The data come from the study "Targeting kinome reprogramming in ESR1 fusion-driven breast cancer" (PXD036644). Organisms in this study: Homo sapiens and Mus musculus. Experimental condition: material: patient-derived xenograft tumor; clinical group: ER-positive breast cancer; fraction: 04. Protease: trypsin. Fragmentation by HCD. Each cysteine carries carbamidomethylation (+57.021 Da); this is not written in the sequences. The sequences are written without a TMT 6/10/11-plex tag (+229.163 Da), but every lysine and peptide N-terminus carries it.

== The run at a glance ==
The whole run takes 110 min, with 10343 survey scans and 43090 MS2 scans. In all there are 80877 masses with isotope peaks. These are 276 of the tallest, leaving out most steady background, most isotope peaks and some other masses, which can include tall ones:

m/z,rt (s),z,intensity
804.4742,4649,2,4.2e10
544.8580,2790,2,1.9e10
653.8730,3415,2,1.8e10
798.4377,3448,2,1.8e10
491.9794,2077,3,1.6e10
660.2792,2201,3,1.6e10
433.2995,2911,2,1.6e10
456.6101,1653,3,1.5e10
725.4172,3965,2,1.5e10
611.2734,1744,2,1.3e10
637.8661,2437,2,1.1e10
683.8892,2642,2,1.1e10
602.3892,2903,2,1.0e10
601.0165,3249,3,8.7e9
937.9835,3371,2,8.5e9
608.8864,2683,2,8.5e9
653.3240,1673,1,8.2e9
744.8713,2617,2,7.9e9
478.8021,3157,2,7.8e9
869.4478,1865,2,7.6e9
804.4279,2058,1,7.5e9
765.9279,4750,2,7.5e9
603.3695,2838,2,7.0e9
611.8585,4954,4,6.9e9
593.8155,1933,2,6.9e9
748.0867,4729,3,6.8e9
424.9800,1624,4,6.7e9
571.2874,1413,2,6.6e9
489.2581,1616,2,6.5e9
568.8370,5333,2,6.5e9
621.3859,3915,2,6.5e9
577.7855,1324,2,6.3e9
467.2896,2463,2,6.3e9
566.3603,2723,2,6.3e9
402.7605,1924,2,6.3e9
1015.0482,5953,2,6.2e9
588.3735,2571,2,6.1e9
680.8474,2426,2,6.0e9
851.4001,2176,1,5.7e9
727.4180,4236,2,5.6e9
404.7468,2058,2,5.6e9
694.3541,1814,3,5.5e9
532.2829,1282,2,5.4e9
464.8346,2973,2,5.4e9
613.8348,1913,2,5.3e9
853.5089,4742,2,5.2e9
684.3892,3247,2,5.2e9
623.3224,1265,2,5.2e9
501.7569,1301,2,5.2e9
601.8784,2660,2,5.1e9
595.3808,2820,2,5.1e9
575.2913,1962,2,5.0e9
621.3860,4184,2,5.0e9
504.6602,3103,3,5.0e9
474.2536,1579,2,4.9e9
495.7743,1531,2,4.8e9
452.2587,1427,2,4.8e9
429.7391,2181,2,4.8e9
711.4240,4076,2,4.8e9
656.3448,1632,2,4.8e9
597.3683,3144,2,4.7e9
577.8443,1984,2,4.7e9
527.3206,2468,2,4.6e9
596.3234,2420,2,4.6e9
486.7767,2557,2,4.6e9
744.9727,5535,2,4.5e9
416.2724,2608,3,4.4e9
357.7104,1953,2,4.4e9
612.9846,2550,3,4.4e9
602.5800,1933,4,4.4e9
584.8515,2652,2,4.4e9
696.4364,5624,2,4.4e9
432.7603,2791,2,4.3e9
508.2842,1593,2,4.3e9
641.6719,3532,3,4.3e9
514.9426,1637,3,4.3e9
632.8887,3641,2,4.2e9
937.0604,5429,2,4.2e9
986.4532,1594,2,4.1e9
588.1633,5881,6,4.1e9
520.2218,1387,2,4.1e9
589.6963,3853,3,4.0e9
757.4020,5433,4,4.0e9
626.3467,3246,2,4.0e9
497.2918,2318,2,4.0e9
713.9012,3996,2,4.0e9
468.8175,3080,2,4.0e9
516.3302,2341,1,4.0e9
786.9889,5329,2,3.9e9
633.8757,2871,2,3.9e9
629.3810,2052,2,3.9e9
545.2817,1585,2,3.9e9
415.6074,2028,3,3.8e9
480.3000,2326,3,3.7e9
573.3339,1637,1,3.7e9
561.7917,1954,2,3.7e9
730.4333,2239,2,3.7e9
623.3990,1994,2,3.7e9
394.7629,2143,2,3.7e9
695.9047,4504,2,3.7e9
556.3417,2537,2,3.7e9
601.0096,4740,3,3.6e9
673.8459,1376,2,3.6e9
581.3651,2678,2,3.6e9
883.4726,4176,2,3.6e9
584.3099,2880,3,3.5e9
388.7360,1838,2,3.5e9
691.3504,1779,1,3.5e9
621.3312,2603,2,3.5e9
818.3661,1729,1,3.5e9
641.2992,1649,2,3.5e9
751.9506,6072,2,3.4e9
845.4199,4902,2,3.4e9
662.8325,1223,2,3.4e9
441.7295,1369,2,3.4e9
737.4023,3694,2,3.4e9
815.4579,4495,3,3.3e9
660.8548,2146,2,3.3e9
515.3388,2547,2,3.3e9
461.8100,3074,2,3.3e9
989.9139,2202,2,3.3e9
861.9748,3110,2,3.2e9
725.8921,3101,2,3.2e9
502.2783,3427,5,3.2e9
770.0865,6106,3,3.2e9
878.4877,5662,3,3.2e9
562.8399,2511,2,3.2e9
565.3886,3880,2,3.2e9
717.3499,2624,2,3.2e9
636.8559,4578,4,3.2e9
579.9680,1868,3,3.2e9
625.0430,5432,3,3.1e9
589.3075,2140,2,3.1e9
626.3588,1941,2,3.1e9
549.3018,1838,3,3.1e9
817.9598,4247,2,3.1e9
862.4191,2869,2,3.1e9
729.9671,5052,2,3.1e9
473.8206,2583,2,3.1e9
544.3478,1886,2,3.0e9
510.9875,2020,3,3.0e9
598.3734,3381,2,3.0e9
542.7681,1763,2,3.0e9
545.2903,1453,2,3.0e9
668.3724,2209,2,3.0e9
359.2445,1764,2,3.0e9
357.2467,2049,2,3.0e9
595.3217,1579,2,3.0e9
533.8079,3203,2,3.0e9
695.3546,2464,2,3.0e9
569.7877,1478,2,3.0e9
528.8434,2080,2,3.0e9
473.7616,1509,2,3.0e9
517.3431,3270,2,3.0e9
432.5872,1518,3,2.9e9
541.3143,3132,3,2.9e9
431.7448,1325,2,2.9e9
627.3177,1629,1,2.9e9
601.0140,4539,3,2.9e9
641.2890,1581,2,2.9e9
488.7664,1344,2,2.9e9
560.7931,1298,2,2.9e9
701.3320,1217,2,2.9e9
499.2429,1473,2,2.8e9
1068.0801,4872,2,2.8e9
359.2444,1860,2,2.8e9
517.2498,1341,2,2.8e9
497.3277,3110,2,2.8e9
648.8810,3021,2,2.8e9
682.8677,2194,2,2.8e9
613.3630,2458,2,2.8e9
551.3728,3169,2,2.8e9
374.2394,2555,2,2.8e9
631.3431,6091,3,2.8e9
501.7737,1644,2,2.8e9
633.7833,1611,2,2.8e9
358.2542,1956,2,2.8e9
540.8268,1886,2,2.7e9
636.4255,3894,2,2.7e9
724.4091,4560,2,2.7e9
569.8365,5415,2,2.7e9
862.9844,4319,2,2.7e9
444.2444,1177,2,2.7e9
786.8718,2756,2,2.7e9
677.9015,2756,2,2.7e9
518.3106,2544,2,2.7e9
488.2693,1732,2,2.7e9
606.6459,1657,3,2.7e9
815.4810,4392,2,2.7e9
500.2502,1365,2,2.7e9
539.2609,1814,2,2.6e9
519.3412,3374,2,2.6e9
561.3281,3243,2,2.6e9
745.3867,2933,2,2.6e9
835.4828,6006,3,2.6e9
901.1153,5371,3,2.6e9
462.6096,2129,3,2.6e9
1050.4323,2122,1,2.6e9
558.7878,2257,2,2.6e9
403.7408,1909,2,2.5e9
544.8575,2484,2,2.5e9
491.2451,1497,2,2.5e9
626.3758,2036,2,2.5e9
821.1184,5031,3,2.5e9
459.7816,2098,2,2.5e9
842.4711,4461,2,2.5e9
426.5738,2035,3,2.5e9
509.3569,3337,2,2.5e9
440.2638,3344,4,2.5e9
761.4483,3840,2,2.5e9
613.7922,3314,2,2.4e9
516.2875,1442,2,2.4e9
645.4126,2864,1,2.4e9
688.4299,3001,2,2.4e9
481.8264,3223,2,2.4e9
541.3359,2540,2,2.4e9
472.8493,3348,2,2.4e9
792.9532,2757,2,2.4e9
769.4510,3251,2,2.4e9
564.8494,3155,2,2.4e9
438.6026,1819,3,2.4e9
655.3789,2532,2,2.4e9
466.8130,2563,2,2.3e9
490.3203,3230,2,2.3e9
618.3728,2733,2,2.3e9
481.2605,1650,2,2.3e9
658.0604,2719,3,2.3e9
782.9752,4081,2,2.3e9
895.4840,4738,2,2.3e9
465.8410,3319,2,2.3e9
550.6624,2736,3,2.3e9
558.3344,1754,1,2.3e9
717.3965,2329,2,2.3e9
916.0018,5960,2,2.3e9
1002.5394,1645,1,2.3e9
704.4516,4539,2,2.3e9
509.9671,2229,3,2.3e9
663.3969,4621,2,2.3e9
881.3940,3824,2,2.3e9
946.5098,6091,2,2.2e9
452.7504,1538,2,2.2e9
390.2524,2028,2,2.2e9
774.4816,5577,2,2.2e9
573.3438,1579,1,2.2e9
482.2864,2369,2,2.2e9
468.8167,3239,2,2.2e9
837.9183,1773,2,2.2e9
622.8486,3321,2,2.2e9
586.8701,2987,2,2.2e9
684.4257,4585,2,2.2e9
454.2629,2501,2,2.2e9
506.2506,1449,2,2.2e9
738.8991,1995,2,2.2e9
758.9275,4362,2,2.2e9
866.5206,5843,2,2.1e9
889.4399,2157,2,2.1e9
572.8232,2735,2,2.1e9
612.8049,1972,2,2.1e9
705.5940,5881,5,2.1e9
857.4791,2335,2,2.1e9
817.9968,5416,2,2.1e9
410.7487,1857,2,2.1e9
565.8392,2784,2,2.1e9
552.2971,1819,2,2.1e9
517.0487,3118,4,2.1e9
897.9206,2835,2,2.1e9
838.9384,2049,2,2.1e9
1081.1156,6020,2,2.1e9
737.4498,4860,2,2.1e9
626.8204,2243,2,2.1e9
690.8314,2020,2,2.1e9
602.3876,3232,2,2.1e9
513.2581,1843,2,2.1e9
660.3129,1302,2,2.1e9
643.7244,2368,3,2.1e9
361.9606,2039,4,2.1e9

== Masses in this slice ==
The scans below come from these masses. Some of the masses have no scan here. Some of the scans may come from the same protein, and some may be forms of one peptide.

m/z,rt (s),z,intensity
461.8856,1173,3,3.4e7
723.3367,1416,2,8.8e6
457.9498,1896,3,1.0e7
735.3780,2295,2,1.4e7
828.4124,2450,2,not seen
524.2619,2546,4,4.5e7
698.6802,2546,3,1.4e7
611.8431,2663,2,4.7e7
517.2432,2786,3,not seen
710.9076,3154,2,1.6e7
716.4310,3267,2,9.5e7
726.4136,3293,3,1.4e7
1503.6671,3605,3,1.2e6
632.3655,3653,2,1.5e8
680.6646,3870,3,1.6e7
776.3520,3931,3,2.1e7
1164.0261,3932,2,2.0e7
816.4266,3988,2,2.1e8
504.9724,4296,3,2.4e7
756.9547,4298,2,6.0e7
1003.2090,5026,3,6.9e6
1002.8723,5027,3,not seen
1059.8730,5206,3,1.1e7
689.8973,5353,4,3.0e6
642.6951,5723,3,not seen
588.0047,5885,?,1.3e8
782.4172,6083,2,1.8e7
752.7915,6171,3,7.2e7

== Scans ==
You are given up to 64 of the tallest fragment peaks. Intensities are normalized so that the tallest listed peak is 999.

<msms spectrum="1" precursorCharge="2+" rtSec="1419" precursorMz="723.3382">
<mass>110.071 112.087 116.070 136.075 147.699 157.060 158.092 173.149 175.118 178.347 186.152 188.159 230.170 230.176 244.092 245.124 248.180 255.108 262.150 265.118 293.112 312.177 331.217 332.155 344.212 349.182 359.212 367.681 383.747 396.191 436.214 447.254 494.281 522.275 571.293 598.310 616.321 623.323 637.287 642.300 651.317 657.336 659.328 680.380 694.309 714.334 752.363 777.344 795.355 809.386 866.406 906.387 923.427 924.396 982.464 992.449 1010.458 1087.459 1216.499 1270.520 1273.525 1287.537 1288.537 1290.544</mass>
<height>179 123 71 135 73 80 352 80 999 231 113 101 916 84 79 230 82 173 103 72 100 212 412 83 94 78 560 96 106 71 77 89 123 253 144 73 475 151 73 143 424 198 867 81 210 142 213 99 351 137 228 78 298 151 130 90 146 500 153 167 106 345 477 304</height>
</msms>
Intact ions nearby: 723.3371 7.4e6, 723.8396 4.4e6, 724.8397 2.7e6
Match: EYETGGGSSSSR
Confidence: near certain, 99%
From: RNA-binding protein 15 (Rbm15, Q0VBL3, Mus musculus)
Annotation:
- y1, 175.12
- whole tag, 230.17
- b1, 359.21
- y11, 1087.46
- b3, 651.32
- a1, 331.22
- y1-NH3, 158.09
- y9, 795.36
- b7, 923.43
- b2, 522.28
- y2-NH3, 245.12
- b6, 866.41
- b4, 752.36
- y8, 694.31
- a3, 623.32
- y10, 924.40
- b8, 1010.46
- prec-H2O^2, 714.33
- b5, 809.39
- Imm-Y, 136.08
- a8, 982.46
- Imm-R-NH3, 112.09
- a2, 494.28
- y2, 262.15
- int(YE), 293.11
- y9-H2O, 777.34
- b8-H2O, 992.45
- y3-NH3, 332.16
- y10-H2O, 906.39
- y3, 349.18
- y4, 436.21
- y7, 637.29
- int(YE-CO), 265.12

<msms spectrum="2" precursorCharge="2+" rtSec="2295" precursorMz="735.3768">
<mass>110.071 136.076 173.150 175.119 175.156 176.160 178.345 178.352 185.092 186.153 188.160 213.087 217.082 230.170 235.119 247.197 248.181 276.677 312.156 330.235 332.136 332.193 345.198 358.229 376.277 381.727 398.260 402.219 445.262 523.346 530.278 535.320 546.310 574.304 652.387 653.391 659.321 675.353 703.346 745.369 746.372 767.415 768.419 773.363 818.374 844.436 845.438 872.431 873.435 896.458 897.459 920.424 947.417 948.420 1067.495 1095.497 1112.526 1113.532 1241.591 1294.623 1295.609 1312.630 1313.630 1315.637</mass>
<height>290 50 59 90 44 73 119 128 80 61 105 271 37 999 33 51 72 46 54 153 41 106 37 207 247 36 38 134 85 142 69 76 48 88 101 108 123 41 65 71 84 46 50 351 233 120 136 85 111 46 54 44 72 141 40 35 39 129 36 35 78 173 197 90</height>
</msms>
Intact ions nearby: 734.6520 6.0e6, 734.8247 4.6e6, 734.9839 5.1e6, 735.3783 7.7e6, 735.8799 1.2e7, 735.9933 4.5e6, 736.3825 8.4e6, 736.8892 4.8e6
Match: QSEEDEFK
Confidence: near certain, 99%
From: PALM2-AKAP2 fusion protein (Pakap, O54931, Mus musculus)
Annotation:
- whole tag, 230.17
- y1, 376.28
- b5, 818.37
- b1, 358.23
- a1, 330.24
- y2, 523.35
- y3, 652.39
- b3, 574.30
- b2, 445.26
- b6, 947.42
- b4, 703.35
- a3, 546.31
- y4, 767.42
- y5, 896.46
- a4, 675.35
- y7, 1112.53
- y7-NH3, 1095.50

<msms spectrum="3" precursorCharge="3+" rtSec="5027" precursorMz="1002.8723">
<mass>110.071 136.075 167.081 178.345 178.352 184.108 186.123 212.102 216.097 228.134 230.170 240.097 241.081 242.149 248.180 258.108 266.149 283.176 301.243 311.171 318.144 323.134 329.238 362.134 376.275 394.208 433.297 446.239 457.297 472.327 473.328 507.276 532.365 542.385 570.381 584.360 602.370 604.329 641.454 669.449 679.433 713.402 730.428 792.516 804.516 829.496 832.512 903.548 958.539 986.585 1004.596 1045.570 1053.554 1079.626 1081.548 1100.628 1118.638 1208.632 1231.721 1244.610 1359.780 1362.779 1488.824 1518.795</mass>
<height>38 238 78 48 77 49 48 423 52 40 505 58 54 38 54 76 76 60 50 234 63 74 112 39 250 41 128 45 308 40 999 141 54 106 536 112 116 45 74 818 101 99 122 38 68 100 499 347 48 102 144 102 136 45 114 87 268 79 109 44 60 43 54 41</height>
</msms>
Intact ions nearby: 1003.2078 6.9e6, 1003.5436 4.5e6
Match: VQLVYATNIQEPNVYSEVQEPK
Confidence: near certain, 99%
From: Leupaxin (Lpxn, Q99N69, Mus musculus)
Annotation:
- y2, 473.33
- b4, 669.45
- b3, 570.38
- whole tag, 230.17
- b5, 832.51
- int(PN), 212.10
- b6, 903.55
- b2, 457.30
- b8, 1118.64
- y1, 376.28
- Imm-Y, 136.08
- int(PNV), 311.17
- b7, 1004.60
- y4, 730.43
- y3, 602.37
- b1, 329.24
- y3-H2O, 584.36
- b9, 1231.72
- a3, 542.39
- b7-H2O, 986.59
- y7, 1045.57
- y5, 829.50
- y4-NH3, 713.40
- b8-H2O, 1100.63
- y8, 1208.63
- int(QE), 258.11
- a4, 641.45
- a5, 804.52
- b10, 1359.78
- int(QE-H2O), 240.10
- b11, 1488.82
- int(TN), 216.10
- a1, 301.24
- int(PN-CO), 184.11
- y6, 958.54
- y11, 1518.80
- int(NI), 228.13
- int(QL), 242.15

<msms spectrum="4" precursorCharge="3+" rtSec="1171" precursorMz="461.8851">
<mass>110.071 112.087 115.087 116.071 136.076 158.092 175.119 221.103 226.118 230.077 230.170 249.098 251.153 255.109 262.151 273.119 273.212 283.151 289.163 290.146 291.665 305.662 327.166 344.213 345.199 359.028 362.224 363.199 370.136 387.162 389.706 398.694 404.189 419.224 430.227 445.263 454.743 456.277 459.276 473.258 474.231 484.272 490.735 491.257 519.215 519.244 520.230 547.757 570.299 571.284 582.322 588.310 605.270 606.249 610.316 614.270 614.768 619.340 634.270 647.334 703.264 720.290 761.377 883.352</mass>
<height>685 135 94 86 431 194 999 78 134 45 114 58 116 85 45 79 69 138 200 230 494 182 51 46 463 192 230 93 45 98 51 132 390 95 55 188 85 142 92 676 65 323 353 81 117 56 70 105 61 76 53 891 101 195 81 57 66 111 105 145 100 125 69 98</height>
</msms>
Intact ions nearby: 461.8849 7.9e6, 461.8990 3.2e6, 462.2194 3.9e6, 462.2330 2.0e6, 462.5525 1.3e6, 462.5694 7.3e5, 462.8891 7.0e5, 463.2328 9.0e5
Match: DRYNSDNDR
Confidence: near certain, 99%
From: RNA-binding protein 15 (Rbm15, Q0VBL3, Mus musculus)
Annotation:
- y1, 175.12
- b1, 345.20
- Imm-Y, 136.08
- y3, 404.19
- b6^2, 490.74
- b2-NH3, 484.27
- y2, 290.15
- y5, 606.25
- y1-NH3, 158.09
- b3-NH3, 647.33
- Imm-R-NH3, 112.09
- y6, 720.29
- y4, 519.22
- b2^2, 251.15
- whole tag, 230.17
- b7^2, 547.76
- b8^2, 605.27
- y6-NH3, 703.26
- y7, 883.35
- y3-NH3, 387.16
- y2-NH3, 273.12
- y8^2, 520.23
- b4-NH3, 761.38
- b4^2, 389.71
- int(DN), 230.08

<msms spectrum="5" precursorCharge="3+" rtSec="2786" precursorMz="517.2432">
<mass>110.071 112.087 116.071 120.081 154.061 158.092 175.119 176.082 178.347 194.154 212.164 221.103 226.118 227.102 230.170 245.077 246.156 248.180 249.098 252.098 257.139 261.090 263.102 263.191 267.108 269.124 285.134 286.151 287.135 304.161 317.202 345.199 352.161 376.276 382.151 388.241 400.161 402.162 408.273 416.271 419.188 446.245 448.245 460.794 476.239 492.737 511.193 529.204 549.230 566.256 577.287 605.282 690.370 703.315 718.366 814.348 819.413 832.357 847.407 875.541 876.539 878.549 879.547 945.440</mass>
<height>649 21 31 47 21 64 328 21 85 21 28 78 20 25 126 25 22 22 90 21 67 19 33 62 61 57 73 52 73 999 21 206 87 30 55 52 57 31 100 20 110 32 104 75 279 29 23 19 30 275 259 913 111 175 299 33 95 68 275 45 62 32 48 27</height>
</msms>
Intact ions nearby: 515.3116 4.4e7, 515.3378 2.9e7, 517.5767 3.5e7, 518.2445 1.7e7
Match: DMELEHFDER
Confidence: near certain, 99%
From: Serine/threonine-protein kinase DCLK1 (DCLK1, O15075, Homo sapiens)
Annotation:
- y2, 304.16
- b3, 605.28
- Imm-H, 110.07
- y1, 175.12
- b4, 718.37
- b2, 476.24
- y4, 566.26
- b5, 847.41
- a3, 577.29
- b1, 345.20
- y5, 703.32
- whole tag, 230.17
- a4, 690.37
- y3, 419.19
- a2, 448.25
- a5, 819.41
- int(EH-H2O), 249.10
- y5^2, 352.16
- int(HF), 285.13
- y2-NH3, 287.14
- y6, 832.36
- int(HF-CO), 257.14
- y1-NH3, 158.09
- int(EH), 267.11
- int(HFD), 400.16
- y2-H2O, 286.15
- Imm-F, 120.08
- int(FD), 263.10
- y6-H2O, 814.35
- y3-NH3, 402.16
- y4-NH3, 549.23
- b6^2, 492.74
- y7, 945.44
- int(DE), 245.08
- a1, 317.20
- Imm-R-NH3, 112.09
- int(EHFD), 529.20
- int(ME), 261.09

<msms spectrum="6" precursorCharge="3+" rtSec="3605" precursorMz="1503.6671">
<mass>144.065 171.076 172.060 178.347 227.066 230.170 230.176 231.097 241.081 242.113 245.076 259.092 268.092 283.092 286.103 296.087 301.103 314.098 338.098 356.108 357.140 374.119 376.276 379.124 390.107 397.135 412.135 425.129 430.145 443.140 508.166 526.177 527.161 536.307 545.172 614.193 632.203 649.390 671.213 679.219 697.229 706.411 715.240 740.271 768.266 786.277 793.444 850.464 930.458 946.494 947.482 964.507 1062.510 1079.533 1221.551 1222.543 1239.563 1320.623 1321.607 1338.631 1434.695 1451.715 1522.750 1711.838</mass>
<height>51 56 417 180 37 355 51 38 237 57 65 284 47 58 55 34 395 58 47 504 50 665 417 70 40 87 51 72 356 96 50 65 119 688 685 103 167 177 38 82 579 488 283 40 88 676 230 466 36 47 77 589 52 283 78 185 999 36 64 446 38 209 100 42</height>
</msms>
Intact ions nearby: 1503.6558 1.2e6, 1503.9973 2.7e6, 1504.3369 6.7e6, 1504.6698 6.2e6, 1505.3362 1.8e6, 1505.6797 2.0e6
Match: unknown

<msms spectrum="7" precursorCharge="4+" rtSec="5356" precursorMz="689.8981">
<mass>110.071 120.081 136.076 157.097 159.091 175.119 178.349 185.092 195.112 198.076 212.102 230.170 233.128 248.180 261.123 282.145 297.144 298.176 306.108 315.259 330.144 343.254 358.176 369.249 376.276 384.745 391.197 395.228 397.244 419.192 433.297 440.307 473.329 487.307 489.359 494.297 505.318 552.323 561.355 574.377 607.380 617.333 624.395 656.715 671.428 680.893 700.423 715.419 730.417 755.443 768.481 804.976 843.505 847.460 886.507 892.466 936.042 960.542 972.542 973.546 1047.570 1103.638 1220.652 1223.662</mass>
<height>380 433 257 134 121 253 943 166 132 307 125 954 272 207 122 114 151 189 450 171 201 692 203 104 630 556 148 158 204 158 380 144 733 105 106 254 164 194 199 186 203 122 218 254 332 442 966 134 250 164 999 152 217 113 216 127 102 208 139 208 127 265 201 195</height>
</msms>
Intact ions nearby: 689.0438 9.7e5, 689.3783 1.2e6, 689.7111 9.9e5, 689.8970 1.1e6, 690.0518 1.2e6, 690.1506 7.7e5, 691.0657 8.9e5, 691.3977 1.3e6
Match: LPPYPYSPPSLVIPTHPPTPK
Confidence: near certain, 99%
From: CREB-regulated transcription coactivator 2 (Crtc2, Q3U182, Mus musculus)
Annotation:
- y5, 768.48
- b4, 700.42
- whole tag, 230.17
- y2, 473.33
- b1, 343.25
- y1, 376.28
- y5^2, 384.75
- Imm-H, 110.07
- y4, 671.43
- y8, 1103.64
- Imm-Y, 136.08
- int(PPSLV), 494.30
- b6, 960.54
- int(PSLV), 397.24
- int(PPSLVI), 607.38
- int(PPY), 358.18
- b9-H2O, 1223.66
- y8^2, 552.32
- int(PSL), 298.18
- y3, 574.38
- a1, 315.26
- int(PPSL), 395.23
- b2, 440.31
- b7, 1047.57
- int(SPP), 282.15

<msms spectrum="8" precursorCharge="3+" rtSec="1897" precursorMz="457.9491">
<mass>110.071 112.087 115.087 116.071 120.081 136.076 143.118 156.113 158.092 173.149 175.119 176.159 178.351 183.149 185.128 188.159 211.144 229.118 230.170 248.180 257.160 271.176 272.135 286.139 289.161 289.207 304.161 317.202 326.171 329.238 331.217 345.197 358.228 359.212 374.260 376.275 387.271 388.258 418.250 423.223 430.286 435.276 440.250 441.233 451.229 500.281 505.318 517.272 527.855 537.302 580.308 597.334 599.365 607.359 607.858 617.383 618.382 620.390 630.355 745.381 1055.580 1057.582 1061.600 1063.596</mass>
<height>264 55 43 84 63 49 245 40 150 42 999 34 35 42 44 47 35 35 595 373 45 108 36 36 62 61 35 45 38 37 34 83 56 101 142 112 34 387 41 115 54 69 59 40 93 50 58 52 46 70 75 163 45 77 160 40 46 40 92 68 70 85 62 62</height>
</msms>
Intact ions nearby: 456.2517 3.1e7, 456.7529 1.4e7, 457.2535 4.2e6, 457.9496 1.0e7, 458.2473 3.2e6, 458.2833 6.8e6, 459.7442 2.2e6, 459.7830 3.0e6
Match: STKPPLDR
Confidence: near certain, 98%
From: Lymphocyte cytosolic protein 2 (Lcp2, Q60787, Mus musculus)
Annotation:
- y1, 175.12
- whole tag, 230.17
- b3^2, 388.26
- y5, 597.33
- y1-NH3, 158.09
- int(PPLD), 423.22
- y5-NH3, 580.31
- a1, 289.21
- Imm-R-NH3, 112.09
- y4, 500.28
- b1, 317.20
- b7^2, 599.37
- b2, 418.25
- int(PLD), 326.17
- y2-H2O, 272.14

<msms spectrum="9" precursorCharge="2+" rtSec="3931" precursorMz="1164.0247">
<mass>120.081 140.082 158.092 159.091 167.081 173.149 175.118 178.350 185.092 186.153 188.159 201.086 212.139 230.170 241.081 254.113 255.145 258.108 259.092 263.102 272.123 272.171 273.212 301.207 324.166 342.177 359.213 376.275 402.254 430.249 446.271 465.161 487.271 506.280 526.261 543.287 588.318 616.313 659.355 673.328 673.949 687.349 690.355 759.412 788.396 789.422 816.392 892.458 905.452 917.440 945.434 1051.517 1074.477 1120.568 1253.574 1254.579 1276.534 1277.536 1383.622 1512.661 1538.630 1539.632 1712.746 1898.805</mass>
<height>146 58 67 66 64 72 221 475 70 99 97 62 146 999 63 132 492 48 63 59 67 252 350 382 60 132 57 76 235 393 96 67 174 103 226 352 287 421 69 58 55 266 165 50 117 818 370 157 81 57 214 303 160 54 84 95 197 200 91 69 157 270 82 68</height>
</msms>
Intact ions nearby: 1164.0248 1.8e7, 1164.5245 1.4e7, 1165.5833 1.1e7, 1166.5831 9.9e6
Match: AEGEAEEESDFDVFPSSPR
Confidence: near certain, 99%
From: Hsp90 co-chaperone Cdc37-like 1 (CDC37L1, Q7L3B6, Homo sapiens)
Annotation:
- whole tag, 230.17
- y7, 789.42
- y2-NH3, 255.15
- b4, 616.31
- b2, 430.25
- b1, 301.21
- b6, 816.39
- y5, 543.29
- a1, 273.21
- y9, 1051.52
- a4, 588.32
- b12 13C, 1539.63
- b5, 687.35
- y2, 272.17
- a2, 402.25
- y9^2, 526.26
- y1, 175.12
- b7, 945.43
- b10 13C, 1277.54
- b10, 1276.53
- b3, 487.27
- y6, 690.36
- b8, 1074.48
- b12, 1538.63
- Imm-F, 120.08
- int(PSS-H2O), 254.11
- y3-NH3, 342.18
- a6, 788.40
- y11 13C, 1254.58
- y11, 1253.57
- int(PS), 185.09
- a5, 659.36
- int(SDFD), 465.16
- y1-NH3, 158.09
- int(PSS), 272.12
- int(PS-H2O), 167.08
- int(EE-H2O), 241.08
- int(EE), 259.09
- int(EA), 201.09
- int(DF), 263.10
- y6-NH3, 673.33
- a7, 917.44
- int(GEA), 258.11

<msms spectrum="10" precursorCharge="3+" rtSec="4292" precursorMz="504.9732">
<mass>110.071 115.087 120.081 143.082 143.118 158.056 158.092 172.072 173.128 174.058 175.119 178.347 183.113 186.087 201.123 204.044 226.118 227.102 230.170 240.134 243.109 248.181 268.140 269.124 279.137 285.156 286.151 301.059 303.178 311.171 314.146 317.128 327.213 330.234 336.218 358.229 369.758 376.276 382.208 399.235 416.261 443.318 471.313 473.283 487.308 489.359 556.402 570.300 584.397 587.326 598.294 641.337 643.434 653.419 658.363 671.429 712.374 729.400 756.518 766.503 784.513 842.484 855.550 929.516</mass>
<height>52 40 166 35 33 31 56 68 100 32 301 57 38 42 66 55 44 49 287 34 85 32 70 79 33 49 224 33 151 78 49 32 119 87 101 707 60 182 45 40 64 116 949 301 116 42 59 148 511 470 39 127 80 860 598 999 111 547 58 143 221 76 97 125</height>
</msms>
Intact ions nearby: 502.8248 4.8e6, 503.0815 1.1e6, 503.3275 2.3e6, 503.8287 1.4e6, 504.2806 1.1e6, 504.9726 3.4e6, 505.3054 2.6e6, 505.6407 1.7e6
Match: QLLSLAANGIQR
Confidence: near certain, 99%
From: Nucleoporin p58/p45 (NUP58, Q9BVL2, Homo sapiens)
Annotation:
- b4, 671.43
- b2, 471.31
- b4-H2O, 653.42
- b1, 358.23
- y6, 658.36
- y7, 729.40
- b3, 584.40
- y5, 587.33
- y1, 175.12
- y4, 473.28
- whole tag, 230.17
- y2-NH3, 286.15
- b5, 784.51
- y2, 303.18
- y5-NH3, 570.30
- b5-H2O, 766.50
- y6-NH3, 641.34
- y9, 929.52
- a2, 443.32
- y7-NH3, 712.37
- int(LS-CO), 173.13
- b6, 855.55
- a1, 330.23
- int(ANG), 243.11
- a4, 643.43
- y8, 842.48
- int(NG), 172.07
- int(LS), 201.12
- y3, 416.26
- a3, 556.40
- a5, 756.52
- y1-NH3, 158.09
- int(NGI), 285.16
- int(AANG), 314.15
- int(AN), 186.09
- int(AA-CO), 115.09
- y3-NH3, 399.24
- int(LS-H2O), 183.11
- int(AA), 143.08

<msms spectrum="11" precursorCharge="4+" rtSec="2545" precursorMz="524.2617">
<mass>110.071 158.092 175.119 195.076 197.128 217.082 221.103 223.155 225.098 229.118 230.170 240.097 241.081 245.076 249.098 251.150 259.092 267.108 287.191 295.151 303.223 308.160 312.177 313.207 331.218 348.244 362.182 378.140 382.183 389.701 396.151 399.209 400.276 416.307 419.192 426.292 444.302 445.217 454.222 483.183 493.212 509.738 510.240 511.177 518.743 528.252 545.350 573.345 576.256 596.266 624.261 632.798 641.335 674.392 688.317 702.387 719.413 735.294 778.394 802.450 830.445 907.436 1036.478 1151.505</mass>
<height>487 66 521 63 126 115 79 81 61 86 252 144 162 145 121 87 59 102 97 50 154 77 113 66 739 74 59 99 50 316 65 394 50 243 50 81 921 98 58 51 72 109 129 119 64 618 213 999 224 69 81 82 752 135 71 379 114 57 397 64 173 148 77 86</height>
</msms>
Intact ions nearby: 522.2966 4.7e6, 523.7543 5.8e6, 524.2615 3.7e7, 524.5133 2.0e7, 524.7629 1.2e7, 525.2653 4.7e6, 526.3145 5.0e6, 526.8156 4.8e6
Match: TIEEQLDEEHLESHR
Confidence: near certain, 99%
From: PALM2-AKAP2 fusion protein (Pakap, O54931, Mus musculus)
Annotation:
- b3, 573.35
- b2, 444.30
- y5, 641.34
- b1, 331.22
- y4, 528.25
- y1, 175.12
- Imm-H, 110.07
- y6, 778.39
- y3, 399.21
- b4, 702.39
- y6^2, 389.70
- whole tag, 230.17
- a2, 416.31
- y9^2, 576.26
- a3, 545.35
- b5, 830.45
- int(EE-H2O), 241.08
- a1, 303.22
- y7, 907.44
- int(DE), 245.08
- a4, 674.39
- y4-H2O, 510.24
- int(EH-H2O), 249.10
- int(DEEH), 511.18
- int(ES), 217.08
- y2, 312.18
- y8-H2O^2, 509.74
- int(EH), 267.11
- int(EEH-H2O), 378.14
- y7-H2O^2, 445.22
- int(HL), 251.15
- y9, 1151.51
- int(LD), 229.12
- y10^2, 632.80
- b2-H2O, 426.29
- int(HL-CO), 223.16
- y8, 1036.48
- y11-NH3^2, 688.32
- y1-NH3, 158.09
- int(EEH), 396.15
- a5, 802.45
- y8^2, 518.74
- int(SH), 225.10
- int(EE), 259.09
- y7^2, 454.22
- y3-NH3, 382.18
- y2-NH3, 295.15

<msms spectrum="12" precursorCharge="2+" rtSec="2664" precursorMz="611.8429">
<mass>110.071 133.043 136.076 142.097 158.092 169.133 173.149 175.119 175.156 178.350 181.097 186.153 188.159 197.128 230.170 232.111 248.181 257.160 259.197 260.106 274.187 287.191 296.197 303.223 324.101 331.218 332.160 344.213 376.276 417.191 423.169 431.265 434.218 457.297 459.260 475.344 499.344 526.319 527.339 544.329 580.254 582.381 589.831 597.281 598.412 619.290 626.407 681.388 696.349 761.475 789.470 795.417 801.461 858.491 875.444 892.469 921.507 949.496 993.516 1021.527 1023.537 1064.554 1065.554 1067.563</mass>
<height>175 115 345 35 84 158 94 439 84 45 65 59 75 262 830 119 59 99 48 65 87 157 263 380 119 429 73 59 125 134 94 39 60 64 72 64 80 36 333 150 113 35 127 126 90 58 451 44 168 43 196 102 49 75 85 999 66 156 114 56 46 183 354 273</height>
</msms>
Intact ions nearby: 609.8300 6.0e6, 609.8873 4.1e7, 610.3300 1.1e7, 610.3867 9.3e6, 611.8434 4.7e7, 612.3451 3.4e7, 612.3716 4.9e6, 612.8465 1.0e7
Match: TPVVYCVR
Confidence: near certain, 99%
From: Integrator complex subunit 15 (INTS15, Q96N11, Homo sapiens)
Annotation:
- y7, 892.47
- whole tag, 230.17
- b4, 626.41
- y1, 175.12
- b1, 331.22
- a1, 303.22
- Imm-Y, 136.08
- b3, 527.34
- int(PVV), 296.20
- int(PV), 197.13
- b5, 789.47
- y5, 696.35
- int(PV-CO), 169.13
- b6, 949.50
- y3-NH3, 417.19
- y4, 597.28
- int(YC), 324.10
- int(CV-CO), 232.11
- Imm-C(cam), 133.04
- y4-NH3, 580.25
- y6, 795.42
- y2-NH3, 257.16
- int(VYC), 423.17
- a4, 598.41
- y2, 274.19
- y7-NH3, 875.44
- y1-NH3, 158.09
- a3, 499.34
- int(PVVY), 459.26
- a6, 921.51
- int(CV), 260.11
- y3, 434.22
- int(PVVYC), 619.29
- a5, 761.48

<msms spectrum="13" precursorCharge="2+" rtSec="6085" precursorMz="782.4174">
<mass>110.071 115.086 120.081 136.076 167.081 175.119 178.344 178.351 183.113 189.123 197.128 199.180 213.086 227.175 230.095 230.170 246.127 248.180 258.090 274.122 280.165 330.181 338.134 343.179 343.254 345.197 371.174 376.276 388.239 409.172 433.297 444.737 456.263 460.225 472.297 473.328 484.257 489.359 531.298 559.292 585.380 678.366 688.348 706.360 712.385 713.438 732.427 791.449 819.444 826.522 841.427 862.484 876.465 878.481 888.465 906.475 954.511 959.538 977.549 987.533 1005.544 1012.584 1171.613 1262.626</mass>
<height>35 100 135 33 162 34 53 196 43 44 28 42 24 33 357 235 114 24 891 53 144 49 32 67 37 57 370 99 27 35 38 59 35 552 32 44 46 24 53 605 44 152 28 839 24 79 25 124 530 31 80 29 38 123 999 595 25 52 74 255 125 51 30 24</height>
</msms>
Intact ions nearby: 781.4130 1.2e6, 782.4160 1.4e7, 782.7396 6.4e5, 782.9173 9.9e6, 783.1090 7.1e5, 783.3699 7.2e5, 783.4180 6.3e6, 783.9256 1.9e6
Match: DDVFLSVPCILG
Confidence: near certain, 99%
From: L-lactate dehydrogenase A chain (LDHA, P00338, Homo sapiens)
Annotation:
- b6-H2O, 888.47
- int(PC), 258.09
- b4, 706.36
- b3, 559.29
- b6, 906.48
- b2, 460.23
- b5, 819.44
- int(PCI), 371.17
- int(PC-CO), 230.10
- b7-H2O, 987.53
- whole tag, 230.17
- a4, 678.37
- Imm-F, 120.08
- b7, 1005.54
- a5, 791.45
- a6, 878.48
- int(CI-CO), 246.13
- a7, 977.55
- b1, 345.20
- int(CI), 274.12
- a3, 531.30
- int(PCIL), 484.26
- y2, 189.12
- int(IL-CO), 199.18
- int(IL), 227.18
- int(VP), 197.13
- b4-H2O, 688.35
- b9, 1262.63

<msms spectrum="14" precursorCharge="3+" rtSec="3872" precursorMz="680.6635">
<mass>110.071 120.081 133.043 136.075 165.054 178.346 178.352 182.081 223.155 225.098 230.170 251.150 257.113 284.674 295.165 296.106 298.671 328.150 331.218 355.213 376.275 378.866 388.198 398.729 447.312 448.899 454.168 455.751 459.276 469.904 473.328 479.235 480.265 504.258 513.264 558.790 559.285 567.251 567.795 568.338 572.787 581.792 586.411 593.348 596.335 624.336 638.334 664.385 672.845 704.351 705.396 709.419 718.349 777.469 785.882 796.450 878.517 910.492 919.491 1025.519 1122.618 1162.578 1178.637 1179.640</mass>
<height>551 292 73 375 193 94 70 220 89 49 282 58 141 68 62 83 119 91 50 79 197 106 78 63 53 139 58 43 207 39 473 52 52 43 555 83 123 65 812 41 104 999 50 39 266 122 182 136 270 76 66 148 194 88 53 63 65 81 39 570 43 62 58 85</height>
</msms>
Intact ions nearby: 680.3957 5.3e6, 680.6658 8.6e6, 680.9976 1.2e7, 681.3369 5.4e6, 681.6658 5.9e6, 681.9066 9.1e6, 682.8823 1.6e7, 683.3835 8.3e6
Match: TQHLSNDHICYFLY
Confidence: near certain, 99%
From: Mitogen-activated protein kinase 1 (MAPK1, P28482, Homo sapiens)
Annotation:
- b8^2, 581.79
- b7, 1025.52
- b7^2, 513.26
- Imm-H, 110.07
- Imm-Y, 136.08
- Imm-F, 120.08
- whole tag, 230.17
- b3, 596.34
- y1, 182.08
- b2, 459.28
- b10^2, 718.35
- b9^2, 638.33
- b4, 709.42
- b3^2, 298.67
- b8-H2O^2, 572.79
- int(HL-CO), 223.16
- b6, 910.49
- b4^2, 355.21
- Imm-C(cam), 133.04
- b5, 796.45
- b5^2, 398.73
- b8, 1162.58
- y2, 295.17
- int(SNDH), 454.17
- int(HL), 251.15
- b1, 331.22
- b6^2, 455.75
- b7-H2O^2, 504.26
- a3, 568.34

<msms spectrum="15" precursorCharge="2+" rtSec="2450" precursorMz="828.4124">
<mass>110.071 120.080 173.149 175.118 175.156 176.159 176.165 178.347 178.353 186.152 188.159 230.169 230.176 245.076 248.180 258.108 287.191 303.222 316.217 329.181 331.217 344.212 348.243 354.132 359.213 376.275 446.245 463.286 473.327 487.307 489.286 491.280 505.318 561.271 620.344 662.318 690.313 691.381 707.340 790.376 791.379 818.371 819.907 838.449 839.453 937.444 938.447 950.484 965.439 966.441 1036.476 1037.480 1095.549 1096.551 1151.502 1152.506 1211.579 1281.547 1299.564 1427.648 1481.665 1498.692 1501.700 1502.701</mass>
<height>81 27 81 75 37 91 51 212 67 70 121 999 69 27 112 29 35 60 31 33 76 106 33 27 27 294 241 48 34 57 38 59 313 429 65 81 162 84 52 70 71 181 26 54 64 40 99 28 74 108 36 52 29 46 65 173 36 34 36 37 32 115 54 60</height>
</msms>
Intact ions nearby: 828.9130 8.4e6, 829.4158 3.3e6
Match: TDDEQFADEK
Confidence: near certain, 99%
From: Calcium-binding protein 39-like (CAB39L, Q9H9S4, Homo sapiens)
Annotation:
- whole tag, 230.17
- b3, 561.27
- y2, 505.32
- y1, 376.28
- b2, 446.25
- b5, 818.37
- b4, 690.31
- y4, 691.38
- a4, 662.32
- b1, 331.22
- b6, 965.44
- a5 13C, 791.38
- a5, 790.38
- y3, 620.34
- b8, 1151.50
- a1, 303.22
- y2-H2O, 487.31
- y5, 838.45
- a6, 937.44
- b7, 1036.48
- y7, 1095.55
- Imm-F, 120.08

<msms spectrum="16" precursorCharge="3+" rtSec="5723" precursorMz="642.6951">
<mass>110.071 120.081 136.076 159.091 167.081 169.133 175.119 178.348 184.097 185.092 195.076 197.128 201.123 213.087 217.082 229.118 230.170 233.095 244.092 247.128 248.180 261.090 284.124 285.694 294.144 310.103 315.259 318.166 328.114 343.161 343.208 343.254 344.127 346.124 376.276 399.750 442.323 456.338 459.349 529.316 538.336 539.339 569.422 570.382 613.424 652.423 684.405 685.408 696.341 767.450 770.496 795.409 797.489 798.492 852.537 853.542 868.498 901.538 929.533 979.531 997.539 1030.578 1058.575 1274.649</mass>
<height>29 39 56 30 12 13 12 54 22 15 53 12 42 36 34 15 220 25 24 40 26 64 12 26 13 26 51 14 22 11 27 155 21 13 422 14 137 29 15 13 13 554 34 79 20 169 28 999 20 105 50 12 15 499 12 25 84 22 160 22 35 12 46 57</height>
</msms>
Match: IVQDLMETDLYK
Confidence: near certain, 99%
From: Mitogen-activated protein kinase 1 (MAPK1, P28482, Homo sapiens) (or a close relative)
Annotation:
- b4, 685.41
- y2, 539.34
- b5, 798.49
- y1, 376.28
- whole tag, 230.17
- y3, 652.42
- b6, 929.53
- b1, 343.25
- b2, 442.32
- y4, 767.45
- y5, 868.50
- b3, 570.38
- int(ME), 261.09
- b9, 1274.65
- Imm-Y, 136.08
- a1, 315.26
- a5, 770.50
- b7, 1058.58
- int(DL-CO), 201.12
- y6, 997.54
- int(TD), 217.08
- int(ME-CO), 233.10
- int(QD), 244.09
- a6, 901.54
- y6-H2O, 979.53
- int(ETD-H2O), 328.11
- int(DL), 229.12
- int(ETD), 346.12
- a7, 1030.58
- int(VQD), 343.16

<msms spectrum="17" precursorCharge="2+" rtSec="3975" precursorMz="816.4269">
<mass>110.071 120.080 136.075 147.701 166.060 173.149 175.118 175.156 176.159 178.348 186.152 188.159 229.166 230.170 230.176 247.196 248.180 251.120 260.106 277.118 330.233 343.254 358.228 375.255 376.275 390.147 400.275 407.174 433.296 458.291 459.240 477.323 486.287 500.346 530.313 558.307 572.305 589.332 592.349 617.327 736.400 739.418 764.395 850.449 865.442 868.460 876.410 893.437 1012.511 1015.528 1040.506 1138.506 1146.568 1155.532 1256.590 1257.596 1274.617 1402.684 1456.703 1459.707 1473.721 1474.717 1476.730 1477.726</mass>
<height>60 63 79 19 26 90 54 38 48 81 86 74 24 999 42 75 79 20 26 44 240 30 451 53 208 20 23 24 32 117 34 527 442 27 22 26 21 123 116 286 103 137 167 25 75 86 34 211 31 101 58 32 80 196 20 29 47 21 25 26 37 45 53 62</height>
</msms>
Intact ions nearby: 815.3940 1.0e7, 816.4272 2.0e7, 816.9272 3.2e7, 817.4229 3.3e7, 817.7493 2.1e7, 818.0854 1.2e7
Match: QQMFEFDTK
Confidence: near certain, 99%
From: Ubiquitin carboxyl-terminal hydrolase isozyme L5 (UCHL5, Q9Y5K5, Homo sapiens)
Annotation:
- whole tag, 230.17
- y2, 477.32
- b1, 358.23
- b2, 486.29
- b3, 617.33
- a1, 330.23
- b5, 893.44
- y1, 376.28
- b7, 1155.53
- b4, 764.40
- y4, 739.42
- a3, 589.33
- a2, 458.29
- y3, 592.35
- a4, 736.40
- y6, 1015.53
- y5, 868.46
- y7, 1146.57
- a5, 865.44
- Imm-F, 120.08
- b6, 1040.51
- y8, 1274.62
- int(FE), 277.12
- b5-NH3, 876.41
- b7-NH3, 1138.51
- a6, 1012.51
- y8-NH3, 1257.60
- int(QM), 260.11
- y5-H2O, 850.45
- int(QMF), 407.17
- b8, 1256.59

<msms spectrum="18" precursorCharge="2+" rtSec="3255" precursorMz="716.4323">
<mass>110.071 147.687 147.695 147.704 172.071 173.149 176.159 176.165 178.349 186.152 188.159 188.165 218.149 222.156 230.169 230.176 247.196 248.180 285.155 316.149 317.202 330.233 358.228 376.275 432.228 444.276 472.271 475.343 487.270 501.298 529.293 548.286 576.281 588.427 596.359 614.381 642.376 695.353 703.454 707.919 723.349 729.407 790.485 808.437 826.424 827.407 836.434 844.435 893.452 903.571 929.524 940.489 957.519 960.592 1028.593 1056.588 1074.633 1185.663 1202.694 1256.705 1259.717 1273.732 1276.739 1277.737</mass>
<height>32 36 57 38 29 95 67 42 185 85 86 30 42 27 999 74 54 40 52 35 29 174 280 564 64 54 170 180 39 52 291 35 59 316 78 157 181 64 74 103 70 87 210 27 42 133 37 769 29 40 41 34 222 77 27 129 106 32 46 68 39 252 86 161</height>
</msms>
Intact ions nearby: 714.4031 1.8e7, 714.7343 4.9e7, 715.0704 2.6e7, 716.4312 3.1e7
Match: QNGISDLVK
Confidence: near certain, 99%
From: L-lactate dehydrogenase A chain (LDHA, P00338, Homo sapiens)
Annotation:
- whole tag, 230.17
- b6, 844.44
- y1, 376.28
- y3, 588.43
- b3, 529.29
- b1, 358.23
- b7, 957.52
- y5, 790.49
- b4, 642.38
- y2, 475.34
- a1, 330.23
- b2, 472.27
- a4, 614.38
- b6-NH3, 827.41
- b8, 1056.59
- y8, 1074.63
- prec-NH3^2, 707.92
- b5, 729.41
- y7, 960.59
- y4, 703.45
- a2, 444.28
- a3, 501.30
- int(NGI), 285.16
- b6-H2O, 826.42
- a7, 929.52
- y6, 903.57
- int(ISD), 316.15
- b7-NH3, 940.49
- int(NG), 172.07
- a8, 1028.59

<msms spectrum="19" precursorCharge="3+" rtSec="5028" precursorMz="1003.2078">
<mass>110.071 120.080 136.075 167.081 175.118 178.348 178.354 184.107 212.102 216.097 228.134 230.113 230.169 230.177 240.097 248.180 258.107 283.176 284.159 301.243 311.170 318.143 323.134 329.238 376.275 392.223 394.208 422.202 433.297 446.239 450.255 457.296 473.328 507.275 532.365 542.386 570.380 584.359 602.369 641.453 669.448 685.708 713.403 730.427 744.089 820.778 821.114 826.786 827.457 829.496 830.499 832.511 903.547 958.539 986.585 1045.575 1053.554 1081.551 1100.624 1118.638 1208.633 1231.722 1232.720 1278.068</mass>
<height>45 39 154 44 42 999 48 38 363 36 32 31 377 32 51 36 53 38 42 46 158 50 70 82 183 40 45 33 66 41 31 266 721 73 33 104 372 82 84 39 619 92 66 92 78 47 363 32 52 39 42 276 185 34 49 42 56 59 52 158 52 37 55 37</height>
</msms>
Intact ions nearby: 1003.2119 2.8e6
Match: VQLVYATNIQEPNVYSEVQEPK via the M+1 peak
Confidence: very likely, 85%
Other candidates: VQLVYATNIQEPN(deam)VYSEVQEPK - long shot, 10%
From: Leupaxin (Lpxn, Q99N69, Mus musculus)
Annotation, taking the likeliest candidate:
- y2, 473.33
- b4, 669.45
- whole tag, 230.17
- b3, 570.38
- int(PN), 212.10
- b5, 832.51
- b2, 457.30
- b6, 903.55
- y1, 376.28
- int(PNV), 311.17
- b8, 1118.64
- Imm-Y, 136.08
- a3, 542.39
- y4, 730.43
- y3, 602.37
- b1, 329.24
- y3-H2O, 584.36
- y4-NH3, 713.40
- b9 13C, 1232.72
- int(QE), 258.11
- b8-H2O, 1100.62
- y8, 1208.63
- int(QE-H2O), 240.10
- b7-H2O, 986.59
- a1, 301.24
- y5 13C, 830.50
- y7, 1045.58
- a4, 641.45
- y5, 829.50
- int(PN-CO), 184.11
- b9, 1231.72
- int(TN), 216.10
- y6, 958.54
- int(NI), 228.13
- int(QE-CO), 230.11

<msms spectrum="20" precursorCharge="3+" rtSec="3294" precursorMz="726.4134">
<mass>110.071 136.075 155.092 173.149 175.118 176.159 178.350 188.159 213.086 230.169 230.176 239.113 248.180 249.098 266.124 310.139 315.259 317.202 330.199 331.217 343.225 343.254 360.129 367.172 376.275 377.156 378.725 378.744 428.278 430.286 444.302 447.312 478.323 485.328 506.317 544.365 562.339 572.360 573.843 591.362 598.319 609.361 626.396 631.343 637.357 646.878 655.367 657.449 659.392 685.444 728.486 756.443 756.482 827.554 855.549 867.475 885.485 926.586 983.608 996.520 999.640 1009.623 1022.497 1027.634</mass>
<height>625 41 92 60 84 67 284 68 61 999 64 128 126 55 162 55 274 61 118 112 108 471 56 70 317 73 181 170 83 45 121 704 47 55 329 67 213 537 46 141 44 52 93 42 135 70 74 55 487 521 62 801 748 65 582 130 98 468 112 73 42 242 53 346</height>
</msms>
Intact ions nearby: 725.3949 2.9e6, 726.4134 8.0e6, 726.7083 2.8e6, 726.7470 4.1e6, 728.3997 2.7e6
Match: TLQLAVATHQEPPDAK
Confidence: near certain, 99%
From: Dedicator of cytokinesis protein 8 (Dock8, Q8C147, Mus musculus)
Annotation:
- whole tag, 230.17
- y5, 756.44
- b5, 756.48
- y2, 447.31
- Imm-H, 110.07
- b6, 855.55
- b3, 572.36
- b4, 685.44
- y4, 659.39
- b7, 926.59
- b8, 1027.63
- y1, 376.28
- b8-H2O, 1009.62
- y3, 562.34
- y5^2, 378.73
- int(HQ), 266.12
- y14^2, 867.48
- int(TH), 239.11
- b2, 444.30
- y4^2, 330.20
- b1, 331.22
- y6, 885.49
- y7-NH3, 996.52
- int(THQ), 367.17
- b10^2, 646.88
- a3, 544.37
- a6, 827.55
- a5, 728.49
- int(PD), 213.09
- int(PPD), 310.14
- a4, 657.45
- b9-H2O^2, 573.84
- y2-NH3, 430.29
- a8, 999.64

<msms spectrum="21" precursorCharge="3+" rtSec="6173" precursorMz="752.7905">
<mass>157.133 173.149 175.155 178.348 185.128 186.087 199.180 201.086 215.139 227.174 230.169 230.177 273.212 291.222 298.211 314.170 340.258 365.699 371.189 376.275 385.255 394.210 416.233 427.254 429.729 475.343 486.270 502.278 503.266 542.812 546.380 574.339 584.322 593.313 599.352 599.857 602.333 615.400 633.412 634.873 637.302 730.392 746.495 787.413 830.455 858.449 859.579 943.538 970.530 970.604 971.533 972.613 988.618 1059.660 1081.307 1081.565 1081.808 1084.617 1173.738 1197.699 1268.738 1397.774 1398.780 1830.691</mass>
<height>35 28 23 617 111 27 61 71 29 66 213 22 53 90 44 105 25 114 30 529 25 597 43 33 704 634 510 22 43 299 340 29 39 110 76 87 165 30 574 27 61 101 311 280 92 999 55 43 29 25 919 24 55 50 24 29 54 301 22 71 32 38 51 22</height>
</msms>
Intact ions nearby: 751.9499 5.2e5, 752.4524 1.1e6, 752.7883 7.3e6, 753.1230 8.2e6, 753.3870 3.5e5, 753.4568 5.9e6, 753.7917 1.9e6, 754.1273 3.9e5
Match: GESVQGALILAELLSAVK
Confidence: near certain, 99%
From: Transmembrane protein 87A (TMEM87A, Q8NBN3, Homo sapiens)
Annotation:
- b7, 858.45
- b8, 971.53
- y2, 475.34
- y4, 633.41
- y1, 376.28
- y3, 546.38
- y5, 746.50
- b9, 1084.62
- b6, 787.41
- whole tag, 230.17
- b4, 602.33
- int(AL), 185.13
- int(LAE), 314.17
- b5, 730.39
- a7, 830.46
- int(AE), 201.09
- b10, 1197.70
- int(LI), 227.17
- int(LI-CO), 199.18
- y6, 859.58
- y7, 988.62
- b12 13C, 1398.78
- y8, 1059.66
- int(ALI), 298.21
- a8, 943.54
- b2, 416.23
- b3, 503.27
- b4-H2O, 584.32
- b12, 1397.77
- int(AL-CO), 157.13
- int(ILAE), 427.25
- b11, 1268.74
- y4-H2O, 615.40
- a4, 574.34
- int(QG), 186.09
- y7-H2O, 970.60
- int(LIL), 340.26

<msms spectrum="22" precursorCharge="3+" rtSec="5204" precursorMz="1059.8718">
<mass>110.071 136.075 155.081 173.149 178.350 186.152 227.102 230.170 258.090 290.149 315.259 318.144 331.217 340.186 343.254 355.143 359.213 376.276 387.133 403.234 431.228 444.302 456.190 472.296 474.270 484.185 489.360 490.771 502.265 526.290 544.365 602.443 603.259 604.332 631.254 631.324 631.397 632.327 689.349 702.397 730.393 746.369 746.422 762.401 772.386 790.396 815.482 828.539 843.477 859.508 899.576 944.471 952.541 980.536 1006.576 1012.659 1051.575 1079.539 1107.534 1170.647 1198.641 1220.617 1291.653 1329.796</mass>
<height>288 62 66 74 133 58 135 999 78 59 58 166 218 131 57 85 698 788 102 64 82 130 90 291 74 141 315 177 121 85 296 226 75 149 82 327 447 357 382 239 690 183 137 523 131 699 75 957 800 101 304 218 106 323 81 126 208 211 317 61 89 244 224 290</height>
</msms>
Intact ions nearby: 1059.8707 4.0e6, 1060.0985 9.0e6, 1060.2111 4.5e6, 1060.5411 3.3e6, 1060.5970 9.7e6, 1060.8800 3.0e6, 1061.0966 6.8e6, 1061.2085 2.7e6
Match: ENTGVLHAFPPCEFSQQFLDSPAK
Confidence: near certain, 99%
From: RNA-binding protein 15 (Rbm15, Q0VBL3, Mus musculus)
Annotation:
- whole tag, 230.17
- b6, 843.48
- y1, 376.28
- b1, 359.21
- b5, 730.39
- y4, 631.40
- b4, 631.32
- b7, 980.54
- y3, 544.37
- Imm-H, 110.07
- a5, 702.40
- a1, 331.22
- b8, 1051.58
- b7^2, 490.77
- int(PPCE), 484.19
- y5, 746.42
- a7, 952.54
- int(PCE), 387.13
- y6, 859.51
- b9, 1198.64
- int(PPC), 355.14
- b8^2, 526.29
- int(PPCEF), 631.25
- y7, 1006.58
- a6, 815.48
- a9, 1170.65

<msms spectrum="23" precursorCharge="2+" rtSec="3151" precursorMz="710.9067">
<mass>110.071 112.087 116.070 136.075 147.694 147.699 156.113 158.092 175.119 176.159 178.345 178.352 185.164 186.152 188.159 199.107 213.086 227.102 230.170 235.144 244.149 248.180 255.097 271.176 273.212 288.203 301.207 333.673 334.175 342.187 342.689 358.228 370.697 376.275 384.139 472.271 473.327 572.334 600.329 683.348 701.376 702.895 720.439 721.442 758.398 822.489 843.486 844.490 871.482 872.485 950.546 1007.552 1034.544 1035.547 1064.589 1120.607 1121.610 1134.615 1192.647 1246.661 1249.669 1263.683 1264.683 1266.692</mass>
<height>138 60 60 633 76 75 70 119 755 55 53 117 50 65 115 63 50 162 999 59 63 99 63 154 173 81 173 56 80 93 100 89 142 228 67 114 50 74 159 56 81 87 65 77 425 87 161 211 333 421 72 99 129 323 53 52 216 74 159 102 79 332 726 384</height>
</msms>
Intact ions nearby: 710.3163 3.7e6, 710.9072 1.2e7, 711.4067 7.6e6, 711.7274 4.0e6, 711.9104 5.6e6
Match: AGNQTGLYVLR
Confidence: near certain, 99%
From: Tyrosine-protein kinase JAK2 (JAK2, O60674, Homo sapiens)
Annotation:
- whole tag, 230.17
- y1, 175.12
- Imm-Y, 136.08
- b6, 758.40
- b7, 871.48
- b1, 301.21
- a1, 273.21
- a7, 843.49
- b4, 600.33
- y2-NH3, 271.18
- b8, 1034.54
- y1-NH3, 158.09
- b3, 472.27
- b2, 358.23
- y2, 288.20
- b5, 701.38
- int(GLY), 334.18
- a4, 572.33
- y6, 720.44
- Imm-R-NH3, 112.09
- y10, 1120.61

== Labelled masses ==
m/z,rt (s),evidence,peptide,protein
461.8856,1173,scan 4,DRYNSDNDR,Rbm15
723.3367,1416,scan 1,EYETGGGSSSSR,Rbm15
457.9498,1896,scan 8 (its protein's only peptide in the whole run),STKPPLDR,Lcp2 (rests on one peptide)
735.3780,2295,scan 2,QSEEDEFK,Pakap
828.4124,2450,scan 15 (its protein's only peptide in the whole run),TDDEQFADEK,CAB39L (rests on one peptide)
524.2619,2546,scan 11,TIEEQLDEEHLESHR,Pakap
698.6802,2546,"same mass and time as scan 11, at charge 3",TIEEQLDEEHLESHR,Pakap
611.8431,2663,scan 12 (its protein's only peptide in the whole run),TPVVYCVR,INTS15 (rests on one peptide)
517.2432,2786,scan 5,DMELEHFDER,DCLK1
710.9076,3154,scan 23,AGNQTGLYVLR,JAK2
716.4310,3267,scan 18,QNGISDLVK,LDHA
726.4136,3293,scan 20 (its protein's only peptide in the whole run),TLQLAVATHQEPPDAK,Dock8 (rests on one peptide)
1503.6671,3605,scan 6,no label,-
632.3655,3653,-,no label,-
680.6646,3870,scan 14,TQHLSNDHICYFLY,MAPK1
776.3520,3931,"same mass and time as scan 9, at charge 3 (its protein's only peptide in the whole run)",AEGEAEEESDFDVFPSSPR,CDC37L1 (rests on one peptide)
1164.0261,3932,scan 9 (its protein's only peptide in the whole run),AEGEAEEESDFDVFPSSPR,CDC37L1 (rests on one peptide)
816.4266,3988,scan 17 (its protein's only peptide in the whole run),QQMFEFDTK,UCHL5 (rests on one peptide)
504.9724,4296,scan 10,QLLSLAANGIQR,NUP58
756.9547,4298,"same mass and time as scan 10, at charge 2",QLLSLAANGIQR,NUP58
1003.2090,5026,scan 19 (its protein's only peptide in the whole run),VQLVYATNIQEPNVYSEVQEPK via the M+1 peak,Lpxn (rests on one peptide)
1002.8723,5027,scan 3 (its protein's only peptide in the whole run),VQLVYATNIQEPNVYSEVQEPK,Lpxn (rests on one peptide)
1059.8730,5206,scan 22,ENTGVLHAFPPCEFSQQFLDSPAK,Rbm15
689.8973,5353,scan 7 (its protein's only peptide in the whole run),LPPYPYSPPSLVIPTHPPTPK,Crtc2 (rests on one peptide)
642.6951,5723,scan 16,IVQDLMETDLYK,MAPK1 (or a close relative)
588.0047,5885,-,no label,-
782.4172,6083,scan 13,DDVFLSVPCILG,LDHA
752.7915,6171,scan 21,GESVQGALILAELLSAVK,TMEM87A

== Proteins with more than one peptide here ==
- Scans 1, 4 and 22: 3 peptides of RNA-binding protein 15 (Rbm15, Q0VBL3, Mus musculus). These scans cover residues 110-121, 682-690 and 916-939 of its 962 residues.
- Scans 2 and 11: 2 peptides of PALM2-AKAP2 fusion protein (Pakap, O54931, Mus musculus). These scans cover residues 69-76 and 445-459 of its 1089 residues.
- Scans 13 and 18: 2 peptides of L-lactate dehydrogenase A chain (LDHA, P00338, Homo sapiens). These scans cover residues 285-305 of its 332 residues.
- Scans 14 and 16: 2 peptides of Mitogen-activated protein kinase 1 (MAPK1, P28482, Homo sapiens). These scans cover residues 103-114 and 118-131 of its 360 residues. 1 of the peptides could also come from a close relative.